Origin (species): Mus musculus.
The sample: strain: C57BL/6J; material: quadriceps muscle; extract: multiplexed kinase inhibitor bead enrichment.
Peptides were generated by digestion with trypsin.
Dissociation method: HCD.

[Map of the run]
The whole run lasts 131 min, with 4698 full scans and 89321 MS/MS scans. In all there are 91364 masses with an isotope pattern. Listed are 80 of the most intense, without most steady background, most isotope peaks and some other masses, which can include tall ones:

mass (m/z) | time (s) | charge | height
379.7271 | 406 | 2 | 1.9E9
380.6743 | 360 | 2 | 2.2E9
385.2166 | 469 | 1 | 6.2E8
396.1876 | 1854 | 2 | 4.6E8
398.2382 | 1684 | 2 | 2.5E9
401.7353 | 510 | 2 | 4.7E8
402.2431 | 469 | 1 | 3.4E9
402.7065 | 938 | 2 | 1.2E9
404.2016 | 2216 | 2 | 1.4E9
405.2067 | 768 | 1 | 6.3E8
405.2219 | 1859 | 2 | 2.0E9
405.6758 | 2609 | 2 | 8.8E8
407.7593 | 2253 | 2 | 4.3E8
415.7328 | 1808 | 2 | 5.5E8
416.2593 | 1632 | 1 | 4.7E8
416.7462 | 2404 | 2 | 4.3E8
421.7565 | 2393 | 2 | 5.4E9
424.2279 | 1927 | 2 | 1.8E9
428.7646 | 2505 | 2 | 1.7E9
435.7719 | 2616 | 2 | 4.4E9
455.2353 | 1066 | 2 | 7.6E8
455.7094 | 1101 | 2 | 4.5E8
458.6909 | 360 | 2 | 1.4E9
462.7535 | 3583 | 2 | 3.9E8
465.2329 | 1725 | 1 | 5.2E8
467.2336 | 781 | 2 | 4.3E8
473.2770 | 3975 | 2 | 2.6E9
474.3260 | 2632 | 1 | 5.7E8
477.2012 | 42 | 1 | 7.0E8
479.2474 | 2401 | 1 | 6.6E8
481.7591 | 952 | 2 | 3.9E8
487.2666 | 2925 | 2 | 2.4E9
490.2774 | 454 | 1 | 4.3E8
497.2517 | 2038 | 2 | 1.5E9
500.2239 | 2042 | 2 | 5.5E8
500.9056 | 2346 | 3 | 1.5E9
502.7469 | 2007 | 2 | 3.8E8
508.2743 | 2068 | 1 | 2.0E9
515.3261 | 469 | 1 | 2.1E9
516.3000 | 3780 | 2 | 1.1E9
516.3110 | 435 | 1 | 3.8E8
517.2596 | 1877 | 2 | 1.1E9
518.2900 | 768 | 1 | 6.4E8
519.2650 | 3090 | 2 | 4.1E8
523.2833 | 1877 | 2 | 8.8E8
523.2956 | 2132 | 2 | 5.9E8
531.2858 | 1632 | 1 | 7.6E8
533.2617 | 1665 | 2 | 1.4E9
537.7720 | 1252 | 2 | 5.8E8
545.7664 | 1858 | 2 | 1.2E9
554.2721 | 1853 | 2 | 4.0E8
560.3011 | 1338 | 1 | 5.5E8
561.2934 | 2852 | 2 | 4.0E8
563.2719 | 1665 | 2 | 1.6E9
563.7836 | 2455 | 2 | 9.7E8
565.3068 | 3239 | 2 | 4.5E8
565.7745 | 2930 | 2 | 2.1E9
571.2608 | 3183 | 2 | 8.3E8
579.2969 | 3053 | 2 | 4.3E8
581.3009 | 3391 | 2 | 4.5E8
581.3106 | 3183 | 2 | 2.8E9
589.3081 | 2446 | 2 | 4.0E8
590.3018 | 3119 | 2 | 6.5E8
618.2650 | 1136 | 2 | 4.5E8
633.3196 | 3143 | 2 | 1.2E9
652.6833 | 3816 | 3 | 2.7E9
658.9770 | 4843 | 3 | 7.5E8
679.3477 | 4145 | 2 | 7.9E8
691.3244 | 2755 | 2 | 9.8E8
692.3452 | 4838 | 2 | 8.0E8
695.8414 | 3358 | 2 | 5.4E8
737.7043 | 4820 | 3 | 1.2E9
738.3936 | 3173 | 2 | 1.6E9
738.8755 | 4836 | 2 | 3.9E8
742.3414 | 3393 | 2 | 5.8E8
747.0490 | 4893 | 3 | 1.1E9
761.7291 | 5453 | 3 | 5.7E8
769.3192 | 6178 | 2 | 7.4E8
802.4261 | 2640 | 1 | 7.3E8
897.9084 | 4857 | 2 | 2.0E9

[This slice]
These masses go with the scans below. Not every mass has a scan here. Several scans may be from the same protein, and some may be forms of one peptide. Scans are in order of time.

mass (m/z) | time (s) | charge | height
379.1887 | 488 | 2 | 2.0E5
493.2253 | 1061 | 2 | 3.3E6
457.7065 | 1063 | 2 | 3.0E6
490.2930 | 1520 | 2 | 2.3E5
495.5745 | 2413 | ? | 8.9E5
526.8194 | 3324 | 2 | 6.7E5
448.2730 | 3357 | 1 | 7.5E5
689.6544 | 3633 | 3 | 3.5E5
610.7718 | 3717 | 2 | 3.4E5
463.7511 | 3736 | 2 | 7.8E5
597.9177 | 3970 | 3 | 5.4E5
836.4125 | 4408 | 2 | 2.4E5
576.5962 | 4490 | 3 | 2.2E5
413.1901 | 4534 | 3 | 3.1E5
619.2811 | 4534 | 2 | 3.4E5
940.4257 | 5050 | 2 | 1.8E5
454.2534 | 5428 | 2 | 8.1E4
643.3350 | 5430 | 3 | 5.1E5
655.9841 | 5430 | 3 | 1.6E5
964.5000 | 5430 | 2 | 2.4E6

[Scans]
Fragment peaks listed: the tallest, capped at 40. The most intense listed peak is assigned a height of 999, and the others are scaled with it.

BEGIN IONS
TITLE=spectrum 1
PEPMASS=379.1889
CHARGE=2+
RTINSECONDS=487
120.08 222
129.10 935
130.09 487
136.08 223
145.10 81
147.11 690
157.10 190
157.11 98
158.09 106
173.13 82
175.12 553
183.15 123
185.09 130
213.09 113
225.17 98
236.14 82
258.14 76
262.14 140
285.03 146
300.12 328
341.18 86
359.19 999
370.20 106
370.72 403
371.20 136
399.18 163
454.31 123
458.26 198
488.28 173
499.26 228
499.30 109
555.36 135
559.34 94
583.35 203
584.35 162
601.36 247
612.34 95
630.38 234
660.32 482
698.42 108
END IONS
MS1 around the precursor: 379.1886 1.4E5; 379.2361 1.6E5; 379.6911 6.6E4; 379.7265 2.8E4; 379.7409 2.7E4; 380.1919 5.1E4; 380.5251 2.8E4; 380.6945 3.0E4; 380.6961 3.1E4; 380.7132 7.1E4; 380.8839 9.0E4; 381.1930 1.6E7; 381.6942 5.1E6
Identified fragments: 129.10: y1-H2O | 130.09: y1-NH3 | 147.11: y1 | 157.10: a2 | 185.09: b2 | 213.09: internal-PD | 262.14: y2 | 300.12: b3 | 341.18: y3-H2O | 359.19: y3 | 399.18: b4 | 458.26: y4 | 660.32: y6
Top candidate: PSDVPDK
Conf.: 99%
Other contenders: none in contention

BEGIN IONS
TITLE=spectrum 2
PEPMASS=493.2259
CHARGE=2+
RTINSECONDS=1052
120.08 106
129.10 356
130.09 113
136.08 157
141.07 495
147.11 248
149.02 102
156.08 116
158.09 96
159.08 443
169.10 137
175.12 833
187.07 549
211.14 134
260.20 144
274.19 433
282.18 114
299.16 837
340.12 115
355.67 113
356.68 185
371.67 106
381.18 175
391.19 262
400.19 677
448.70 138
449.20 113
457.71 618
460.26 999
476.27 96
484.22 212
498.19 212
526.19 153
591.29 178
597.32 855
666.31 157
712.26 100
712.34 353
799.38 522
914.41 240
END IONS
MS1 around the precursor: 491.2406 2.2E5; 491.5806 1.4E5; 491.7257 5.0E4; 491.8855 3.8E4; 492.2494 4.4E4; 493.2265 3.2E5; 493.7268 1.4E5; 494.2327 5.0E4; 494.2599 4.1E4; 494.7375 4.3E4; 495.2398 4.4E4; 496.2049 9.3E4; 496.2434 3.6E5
Identified fragments: 158.09: y1-NH3 | 159.08: a2 | 175.12: y1 | 187.07: b2 | 274.19: y2 | 299.16: y4^2+ | 340.12: internal-SDH | 356.68: y5^2+ | 391.19: y6-H2O^2+ | 400.19: y6^2+ | 448.70: y7-H2O^2+ | 449.20: y7-NH3^2+ | 457.71: y7^2+ | 460.26: y3 | 484.22: precursor-H2O^2+ | 498.19: a5 | 526.19: b5 | 597.32: y4 | 712.26: b6 | 712.34: y5 | 799.38: y6 | 914.41: y7
Top candidate: ADSDHWVR
Conf.: 99%
Other contenders: none in contention

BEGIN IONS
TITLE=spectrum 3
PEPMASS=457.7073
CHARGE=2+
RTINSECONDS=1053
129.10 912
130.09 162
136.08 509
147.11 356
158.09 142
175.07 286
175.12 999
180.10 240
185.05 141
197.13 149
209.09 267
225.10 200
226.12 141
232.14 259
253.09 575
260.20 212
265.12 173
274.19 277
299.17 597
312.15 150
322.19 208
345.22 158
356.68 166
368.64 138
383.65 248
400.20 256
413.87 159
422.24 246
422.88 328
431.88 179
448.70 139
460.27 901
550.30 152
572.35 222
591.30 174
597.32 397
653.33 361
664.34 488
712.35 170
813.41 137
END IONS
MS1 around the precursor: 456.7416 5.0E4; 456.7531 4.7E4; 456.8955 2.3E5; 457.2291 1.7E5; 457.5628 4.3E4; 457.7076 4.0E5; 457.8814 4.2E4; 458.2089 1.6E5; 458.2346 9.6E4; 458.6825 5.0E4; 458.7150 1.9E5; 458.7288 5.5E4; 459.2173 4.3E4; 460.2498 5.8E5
Compared with scan 2, the neutral mass is about 71.04 Da lighter. The two peak together, so the shorter may have broken off the longer in the ion source. The peaks in common include that scan's y1, y2, y3, y4, y4^2+, y5, y5^2+ and y6^2+.
Identified fragments: 158.09: y1-NH3 | 175.07: a2 | 175.12: y1 | 185.05: b2-H2O | 274.19: y2 | 299.17: y4^2+ | 356.68: y5^2+ | 400.20: y6^2+ | 448.70: precursor-H2O^2+ | 460.27: y3 | 597.32: y4 | 712.35: y5
Top candidate: DSDHWVR
Conf.: 99%
Other contenders: none in contention

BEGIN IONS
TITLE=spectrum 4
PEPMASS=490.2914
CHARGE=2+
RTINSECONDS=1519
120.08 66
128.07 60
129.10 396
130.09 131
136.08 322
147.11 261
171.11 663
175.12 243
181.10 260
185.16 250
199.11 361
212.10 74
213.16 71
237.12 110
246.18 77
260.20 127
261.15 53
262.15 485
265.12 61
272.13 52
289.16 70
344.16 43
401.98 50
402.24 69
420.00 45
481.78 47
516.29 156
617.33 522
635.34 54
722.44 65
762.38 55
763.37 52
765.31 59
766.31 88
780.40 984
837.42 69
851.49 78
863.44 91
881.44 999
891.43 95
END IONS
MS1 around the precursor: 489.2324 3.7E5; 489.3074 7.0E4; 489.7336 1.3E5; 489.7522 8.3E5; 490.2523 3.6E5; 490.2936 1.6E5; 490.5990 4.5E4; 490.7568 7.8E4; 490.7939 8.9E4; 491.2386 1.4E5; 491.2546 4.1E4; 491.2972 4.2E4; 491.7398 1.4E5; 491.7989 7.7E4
Identified fragments: 129.10: y1-H2O | 130.09: y1-NH3 | 136.08: imm. Y | 147.11: y1 | 246.18: y2 | 481.78: precursor-NH3^2+ | 635.34: b5 | 722.44: y6 | 851.49: y7
Top candidate: KEYTIVVK
Conf.: 99%
Other contenders: none in contention

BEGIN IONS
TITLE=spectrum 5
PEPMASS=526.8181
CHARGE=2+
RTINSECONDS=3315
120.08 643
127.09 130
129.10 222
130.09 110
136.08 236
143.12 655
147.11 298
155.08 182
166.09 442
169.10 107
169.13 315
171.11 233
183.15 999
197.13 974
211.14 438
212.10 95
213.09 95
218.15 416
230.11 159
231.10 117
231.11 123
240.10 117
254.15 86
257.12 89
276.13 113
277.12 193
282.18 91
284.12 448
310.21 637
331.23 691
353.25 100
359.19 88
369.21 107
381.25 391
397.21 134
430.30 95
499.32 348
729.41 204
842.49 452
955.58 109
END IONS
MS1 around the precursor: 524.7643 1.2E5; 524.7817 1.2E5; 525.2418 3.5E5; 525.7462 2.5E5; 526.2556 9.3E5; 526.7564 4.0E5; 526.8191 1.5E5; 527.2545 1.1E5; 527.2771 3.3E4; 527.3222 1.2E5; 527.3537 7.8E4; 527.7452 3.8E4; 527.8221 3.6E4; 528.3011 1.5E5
Identified fragments: 129.10: y1-H2O | 130.09: y1-NH3 | 147.11: y1 | 183.15: a2 | 211.14: b2 | 218.15: y2 | 282.18: internal-PAI | 331.23: y3 | 499.32: y5 | 729.41: y7 | 842.49: y8 | 955.58: y9
Top candidate: PILTEPAIAK
Conf.: 99%
Other contenders: none in contention

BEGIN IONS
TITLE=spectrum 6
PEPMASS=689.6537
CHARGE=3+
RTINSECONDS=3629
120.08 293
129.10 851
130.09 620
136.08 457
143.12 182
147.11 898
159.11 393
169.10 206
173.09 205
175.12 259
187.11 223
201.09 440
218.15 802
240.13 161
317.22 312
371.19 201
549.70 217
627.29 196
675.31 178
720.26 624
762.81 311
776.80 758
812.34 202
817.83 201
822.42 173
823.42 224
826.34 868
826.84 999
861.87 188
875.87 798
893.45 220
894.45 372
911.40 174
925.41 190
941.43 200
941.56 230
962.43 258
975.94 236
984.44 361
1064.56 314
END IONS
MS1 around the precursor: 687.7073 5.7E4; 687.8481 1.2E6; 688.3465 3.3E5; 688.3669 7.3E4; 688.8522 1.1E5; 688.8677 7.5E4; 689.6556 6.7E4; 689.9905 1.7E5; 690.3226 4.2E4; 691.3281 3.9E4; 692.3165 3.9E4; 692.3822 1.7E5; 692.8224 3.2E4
Identified fragments: 129.10: y1-H2O | 130.09: y1-NH3 | 147.11: y1 | 159.11: y3^2+ | 169.10: b2-H2O | 187.11: b2 | 218.15: y2 | 240.13: b3-H2O | 317.22: y3 | 941.56: y9 | 984.44: y19^2+
Top candidate: VSAENENGEGTPSEIVVVAK and a calcium ion in place of two protons (+37.947 Da), position not fixed by the fragments
Conf.: 40%
Other contenders: something else - 60%

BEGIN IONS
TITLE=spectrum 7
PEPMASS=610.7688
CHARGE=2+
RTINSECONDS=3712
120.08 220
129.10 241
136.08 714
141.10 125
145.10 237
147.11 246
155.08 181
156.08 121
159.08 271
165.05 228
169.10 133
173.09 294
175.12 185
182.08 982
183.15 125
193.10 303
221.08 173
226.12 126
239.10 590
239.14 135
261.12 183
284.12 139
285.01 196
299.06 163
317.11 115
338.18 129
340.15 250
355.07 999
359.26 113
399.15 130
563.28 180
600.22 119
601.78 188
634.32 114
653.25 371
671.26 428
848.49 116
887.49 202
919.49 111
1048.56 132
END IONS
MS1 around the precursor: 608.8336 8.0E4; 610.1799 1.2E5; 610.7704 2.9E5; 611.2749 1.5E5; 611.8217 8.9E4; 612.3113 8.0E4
Identified fragments: 136.08: imm. Y | 141.10: a2 | 169.10: b2 | 182.08: y1 | 239.10: y2 | 284.12: internal-PAD | 340.15: y3 | 399.15: internal-PADD | 653.25: b8-H2O | 671.26: b8
Top candidate: APADDGGSPITGY
Conf.: 80%
Other contenders: something else - 20%

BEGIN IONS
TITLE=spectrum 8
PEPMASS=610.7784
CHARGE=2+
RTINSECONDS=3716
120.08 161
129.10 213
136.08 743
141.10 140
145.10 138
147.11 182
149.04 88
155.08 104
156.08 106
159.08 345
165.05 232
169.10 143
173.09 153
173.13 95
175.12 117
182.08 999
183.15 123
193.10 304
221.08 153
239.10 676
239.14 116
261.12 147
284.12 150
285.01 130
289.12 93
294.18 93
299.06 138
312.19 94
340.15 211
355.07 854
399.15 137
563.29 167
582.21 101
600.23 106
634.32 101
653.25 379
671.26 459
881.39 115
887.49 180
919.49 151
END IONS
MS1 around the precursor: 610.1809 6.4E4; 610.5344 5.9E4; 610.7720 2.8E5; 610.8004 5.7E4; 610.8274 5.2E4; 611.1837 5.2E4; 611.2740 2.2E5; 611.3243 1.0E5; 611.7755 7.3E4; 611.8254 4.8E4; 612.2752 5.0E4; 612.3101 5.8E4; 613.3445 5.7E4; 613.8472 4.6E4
Identified fragments: 136.08: imm. Y | 141.10: a2 | 159.08: internal-TG | 169.10: b2 | 182.08: y1 | 239.10: y2 | 284.12: internal-PAD | 294.18: internal-PIT-H2O | 312.19: internal-PIT | 340.15: y3 | 399.15: internal-PADD | 653.25: b8-H2O | 671.26: b8 | 881.39: b10
Top candidate: APADDGGSPITGY
Conf.: 70%
Other contenders: something else - 30%

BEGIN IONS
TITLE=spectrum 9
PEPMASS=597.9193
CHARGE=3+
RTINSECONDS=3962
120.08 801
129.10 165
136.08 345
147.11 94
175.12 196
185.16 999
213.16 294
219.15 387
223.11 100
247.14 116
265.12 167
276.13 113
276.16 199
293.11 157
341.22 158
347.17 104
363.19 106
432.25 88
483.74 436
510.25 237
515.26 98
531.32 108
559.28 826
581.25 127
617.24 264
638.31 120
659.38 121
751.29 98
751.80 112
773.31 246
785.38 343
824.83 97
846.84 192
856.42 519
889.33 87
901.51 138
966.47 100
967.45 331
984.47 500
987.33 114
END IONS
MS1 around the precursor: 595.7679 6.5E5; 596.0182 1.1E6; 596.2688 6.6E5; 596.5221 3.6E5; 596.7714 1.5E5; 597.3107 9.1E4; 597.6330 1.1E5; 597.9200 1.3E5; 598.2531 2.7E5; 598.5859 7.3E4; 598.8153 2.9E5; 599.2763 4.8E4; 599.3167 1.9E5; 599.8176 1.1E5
Identified fragments: 120.08: imm. F | 136.08: imm. Y | 175.12: y1 | 219.15: a2 | 223.11: y4-NH3^2+ | 247.14: b2 | 276.16: y2 | 559.28: y5 | 773.31: y14^2+ | 846.84: y15^2+
Top candidate: VFAENEYGIGDPGETR + a calcium ion in place of two protons (+37.947 Da) (site open)
Conf.: 40%
Other contenders: something else - 60%

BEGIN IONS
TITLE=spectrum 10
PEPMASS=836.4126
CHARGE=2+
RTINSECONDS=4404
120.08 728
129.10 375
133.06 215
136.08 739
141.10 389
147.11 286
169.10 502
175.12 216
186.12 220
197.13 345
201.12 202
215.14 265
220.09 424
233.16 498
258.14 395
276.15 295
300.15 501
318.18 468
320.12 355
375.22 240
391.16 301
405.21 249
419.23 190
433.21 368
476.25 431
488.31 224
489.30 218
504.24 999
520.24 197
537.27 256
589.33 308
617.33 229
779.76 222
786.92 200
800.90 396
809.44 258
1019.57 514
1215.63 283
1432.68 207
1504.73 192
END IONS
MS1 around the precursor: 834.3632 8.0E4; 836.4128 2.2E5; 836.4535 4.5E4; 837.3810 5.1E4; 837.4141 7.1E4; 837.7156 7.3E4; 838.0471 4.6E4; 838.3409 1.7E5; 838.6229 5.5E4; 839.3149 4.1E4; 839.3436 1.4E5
Identified fragments: 129.10: y1-H2O | 136.08: imm. Y | 141.10: a2 | 147.11: y1 | 169.10: b2 | 258.14: y2-H2O | 276.15: y2 | 375.22: y3 | 488.31: y4 | 800.90: y16^2+ | 809.44: y7 | 1019.57: y9 | 1432.68: y14
Top candidate: APAD[Dehydrated]DGGSPITGYLVEK
Conf.: 45%
Other contenders: APADD[Dehydrated]GGSPITGYLVEK - 30%; APADDGGS[Dehydrated]PITGYLVEK - 10%
Too few site-determining ions to place the modification firmly.

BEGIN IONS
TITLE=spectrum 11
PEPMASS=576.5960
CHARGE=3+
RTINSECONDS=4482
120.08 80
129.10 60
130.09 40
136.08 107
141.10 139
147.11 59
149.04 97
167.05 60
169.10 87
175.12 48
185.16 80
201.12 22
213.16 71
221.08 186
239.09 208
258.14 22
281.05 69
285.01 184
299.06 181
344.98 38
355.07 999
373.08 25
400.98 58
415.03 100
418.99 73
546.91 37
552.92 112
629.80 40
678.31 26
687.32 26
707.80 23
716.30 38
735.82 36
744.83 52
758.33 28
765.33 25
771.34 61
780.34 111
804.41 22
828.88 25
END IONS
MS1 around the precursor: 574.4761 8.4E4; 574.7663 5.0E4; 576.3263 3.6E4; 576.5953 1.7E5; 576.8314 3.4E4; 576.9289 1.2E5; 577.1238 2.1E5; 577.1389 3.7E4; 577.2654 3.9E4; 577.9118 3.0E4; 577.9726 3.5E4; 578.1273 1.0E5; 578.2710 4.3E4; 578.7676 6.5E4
Identified fragments: 129.10: y1-H2O | 130.09: y1-NH3 | 136.08: imm. Y | 141.10: a2 | 147.11: y1 | 169.10: b2 | 258.14: y2-H2O | 552.92: y16^3+ | 678.31: y13-H2O^2+ | 687.32: y13^2+ | 735.82: y14-H2O^2+ | 744.83: y14^2+ | 771.34: y15-H2O^2+ | 780.34: y15^2+ | 828.88: y16^2+
Top candidate: APADDGGSPITGYLVEK plus a calcium ion in place of two protons (+37.947 Da), site not determined
Conf.: 40%
Other contenders: something else - 60%

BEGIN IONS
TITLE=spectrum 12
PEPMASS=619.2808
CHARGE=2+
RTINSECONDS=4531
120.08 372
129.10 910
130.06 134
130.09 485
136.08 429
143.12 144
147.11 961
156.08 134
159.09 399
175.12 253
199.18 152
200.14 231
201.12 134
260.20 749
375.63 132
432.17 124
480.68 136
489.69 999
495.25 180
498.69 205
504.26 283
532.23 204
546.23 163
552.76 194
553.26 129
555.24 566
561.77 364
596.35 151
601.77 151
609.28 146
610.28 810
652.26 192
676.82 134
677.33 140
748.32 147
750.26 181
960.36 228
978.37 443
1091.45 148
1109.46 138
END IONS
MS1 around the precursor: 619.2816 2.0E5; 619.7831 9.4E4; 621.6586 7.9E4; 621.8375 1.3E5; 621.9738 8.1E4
Identified fragments: 129.10: y1-H2O | 130.09: y1-NH3 | 147.11: y1 | 260.20: y2 | 495.25: y9-H2O^2+ | 504.26: y9^2+ | 552.76: y10-H2O^2+ | 553.26: y10-NH3^2+ | 561.77: y10^2+ | 610.28: precursor-H2O^2+ | 750.26: b7 | 960.36: b9-H2O | 978.37: b9 | 1091.45: b10
Top candidate: DDVVAPDLDLK + a calcium ion in place of two protons (+37.947 Da) (site open)
Conf.: 90%
Other contenders: none in contention

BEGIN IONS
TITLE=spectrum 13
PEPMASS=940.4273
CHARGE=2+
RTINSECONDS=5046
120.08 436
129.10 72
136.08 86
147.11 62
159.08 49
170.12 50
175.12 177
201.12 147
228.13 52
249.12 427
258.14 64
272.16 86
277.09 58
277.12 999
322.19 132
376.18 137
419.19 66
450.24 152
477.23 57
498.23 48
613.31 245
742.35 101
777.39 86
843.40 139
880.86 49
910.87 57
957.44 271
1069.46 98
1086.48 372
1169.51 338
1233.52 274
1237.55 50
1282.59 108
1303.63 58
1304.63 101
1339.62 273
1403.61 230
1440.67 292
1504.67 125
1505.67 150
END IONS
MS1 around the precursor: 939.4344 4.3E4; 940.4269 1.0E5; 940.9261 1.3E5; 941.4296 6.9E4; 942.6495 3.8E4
Identified fragments: 120.08: imm. F | 136.08: imm. Y | 159.08: internal-TG | 175.12: y1 | 201.12: internal-VT | 249.12: a2 | 258.14: internal-VTG | 272.16: internal-TGL | 277.09: internal-M[Oxidation]E | 277.12: b2 | 322.19: y2 | 376.18: b3 | 419.19: internal-TGLM[Oxidation] | 450.24: y3 | 477.23: b4 | 613.31: y4 | 742.35: y5 | 843.40: y6 | 957.44: y7 | 1069.46: y8-NH3 | 1086.48: y8 | 1169.51: y9-CH4SO | 1233.52: y9 | 1282.59: y10-CH4SO | 1339.62: y11-CH4SO | 1403.61: y11 | 1440.67: y12-CH4SO | 1504.67: y12 | 1505.67: y12 13C
Top candidate: FEVTGLM[Oxidation]ENTEYQFR
Conf.: 99%
Other contenders: none in contention

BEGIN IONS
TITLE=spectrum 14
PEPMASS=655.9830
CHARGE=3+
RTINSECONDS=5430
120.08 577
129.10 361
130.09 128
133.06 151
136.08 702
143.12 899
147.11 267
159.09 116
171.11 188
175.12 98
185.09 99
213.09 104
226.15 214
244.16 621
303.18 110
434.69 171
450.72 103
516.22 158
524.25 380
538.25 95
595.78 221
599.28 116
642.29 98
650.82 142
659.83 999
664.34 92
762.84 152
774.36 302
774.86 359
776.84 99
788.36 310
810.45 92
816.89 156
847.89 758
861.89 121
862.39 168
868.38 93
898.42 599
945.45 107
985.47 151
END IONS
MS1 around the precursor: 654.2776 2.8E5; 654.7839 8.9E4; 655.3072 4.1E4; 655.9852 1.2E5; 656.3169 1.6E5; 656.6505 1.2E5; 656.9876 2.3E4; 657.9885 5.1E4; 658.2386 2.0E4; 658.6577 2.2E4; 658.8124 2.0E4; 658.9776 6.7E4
Identified fragments: -
Top candidate: no reliable match

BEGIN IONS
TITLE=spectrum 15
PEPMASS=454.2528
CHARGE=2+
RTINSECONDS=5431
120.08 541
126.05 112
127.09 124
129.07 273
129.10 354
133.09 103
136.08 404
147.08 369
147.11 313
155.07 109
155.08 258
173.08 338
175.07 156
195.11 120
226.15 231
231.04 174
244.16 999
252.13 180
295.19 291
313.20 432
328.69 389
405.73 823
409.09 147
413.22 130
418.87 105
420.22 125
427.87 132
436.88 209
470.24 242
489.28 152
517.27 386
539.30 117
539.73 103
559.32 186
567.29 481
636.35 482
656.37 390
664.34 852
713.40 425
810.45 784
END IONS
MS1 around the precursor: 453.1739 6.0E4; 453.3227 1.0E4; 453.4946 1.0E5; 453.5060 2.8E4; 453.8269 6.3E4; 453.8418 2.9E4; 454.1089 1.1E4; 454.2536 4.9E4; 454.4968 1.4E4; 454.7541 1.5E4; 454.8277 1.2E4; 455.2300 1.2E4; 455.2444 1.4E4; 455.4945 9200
Identified fragments: 120.08: imm. F | 127.09: internal-PG-CO | 129.10: y1-H2O | 147.11: y1 | 155.08: internal-PG | 195.11: b2 | 226.15: y2-H2O | 244.16: y2 | 252.13: b3 | 328.69: y6^2+ | 405.73: y8^2+ | 413.22: internal-PPAF | 420.22: internal-PGPPA | 489.28: a6 | 517.27: b6 | 559.32: y5 | 567.29: internal-PGPPAF | 636.35: a7 | 656.37: y6 | 664.34: b7 | 713.40: y7 | 810.45: y8
Top candidate: PPGPPAFPK
Conf.: 99%
Other contenders: none in contention

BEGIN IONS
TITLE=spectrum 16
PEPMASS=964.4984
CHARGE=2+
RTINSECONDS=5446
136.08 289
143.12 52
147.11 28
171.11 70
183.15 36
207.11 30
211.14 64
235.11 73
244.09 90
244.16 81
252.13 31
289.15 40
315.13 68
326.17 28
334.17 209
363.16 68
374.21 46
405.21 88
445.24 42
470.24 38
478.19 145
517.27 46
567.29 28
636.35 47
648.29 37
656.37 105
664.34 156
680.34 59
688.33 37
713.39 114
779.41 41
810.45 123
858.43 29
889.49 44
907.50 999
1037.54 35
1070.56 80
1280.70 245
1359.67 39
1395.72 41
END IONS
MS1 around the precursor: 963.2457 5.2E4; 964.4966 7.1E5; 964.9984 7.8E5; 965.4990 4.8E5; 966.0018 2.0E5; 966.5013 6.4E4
Relative to scan 15, the neutral mass is about 1020.49 Da heavier. The two peak together, so the shorter may have broken off the longer in the ion source. The peaks in common include that scan's y1, y2, y6, y7 and y8.
Identified fragments: 136.08: imm. Y | 143.12: a2 | 147.11: y1 | 171.11: b2 | 183.15: internal-PL-CO | 207.11: internal-YA-CO | 211.14: internal-PL | 235.11: internal-YA | 244.09: internal-QD | 244.16: y2 | 252.13: internal-PPG | 315.13: internal-AQD | 326.17: internal-DPL | 334.17: b3 | 363.16: internal-YAQ | 374.21: y3-NH3 | 405.21: b4 | 445.24: y4-NH3 | 478.19: internal-YAQD | 517.27: internal-PPGPPA | 567.29: internal-PGPPAF | 648.29: b6 | 656.37: y6 | 713.39: y7 | 810.45: y8 | 858.43: b8 | 907.50: y9 | 1070.56: y10 | 1280.70: y12 | 1395.72: y13
Top candidate: AVYAQDPLYPPGPPAFPK
Conf.: 99%
Other contenders: none in contention

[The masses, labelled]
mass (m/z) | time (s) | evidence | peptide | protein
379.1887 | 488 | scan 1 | PSDVPDK | Ttn
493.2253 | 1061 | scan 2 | ADSDHWVR | Ttn
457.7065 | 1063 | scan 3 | DSDHWVR | Ttn
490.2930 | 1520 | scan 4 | KEYTIVVK | Ttn
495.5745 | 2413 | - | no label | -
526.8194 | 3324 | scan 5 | PILTEPAIAK | Ttn
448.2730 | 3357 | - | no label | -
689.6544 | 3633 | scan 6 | VSAENENGEGTPSEIVVVAK, carrying a calcium ion in place of two protons (+37.947 Da) at an undetermined site (only a guess) | Ttn, if the peptide is right
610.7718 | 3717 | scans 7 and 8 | APADDGGSPITGY (uncertain) | Ttn, if the peptide is right
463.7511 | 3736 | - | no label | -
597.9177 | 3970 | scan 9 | VFAENEYGIGDPGETR + a calcium ion in place of two protons (+37.947 Da) (site open) (only a guess) | Ttn, if the peptide is right
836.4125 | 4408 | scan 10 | APAD[Dehydrated]DGGSPITGYLVEK (site uncertain) | Ttn
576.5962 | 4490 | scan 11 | APADDGGSPITGYLVEK with a calcium ion in place of two protons (+37.947 Da) (unlocalised) (only a guess) | Ttn, if the peptide is right
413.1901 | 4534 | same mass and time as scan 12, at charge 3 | DDVVAPDLDLK plus a calcium ion in place of two protons (+37.947 Da), site not determined | Ttn
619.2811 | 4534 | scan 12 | DDVVAPDLDLK with a calcium ion in place of two protons (+37.947 Da) (unlocalised) | Ttn
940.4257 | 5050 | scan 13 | FEVTGLM[Oxidation]ENTEYQFR | Ttn
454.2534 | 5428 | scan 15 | PPGPPAFPK | Ttn
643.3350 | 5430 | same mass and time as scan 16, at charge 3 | AVYAQDPLYPPGPPAFPK | Ttn
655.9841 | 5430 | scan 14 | no label | -
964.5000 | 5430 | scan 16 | AVYAQDPLYPPGPPAFPK | Ttn

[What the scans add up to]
- Scans 1, 2, 3, 4, 5, 10, 12, 13, 15 and 16: 10 peptides of Titin (Ttn, A2ASS6). These scans cover residues 21262-21271, 21299-21315, 21368-21385, 21419-21426, 21438-21452, 21464-21470, 21564-21571 and 21764-21774 of its 35213 residues. Scans 6, 7, 8, 9 and 11 may belong here too.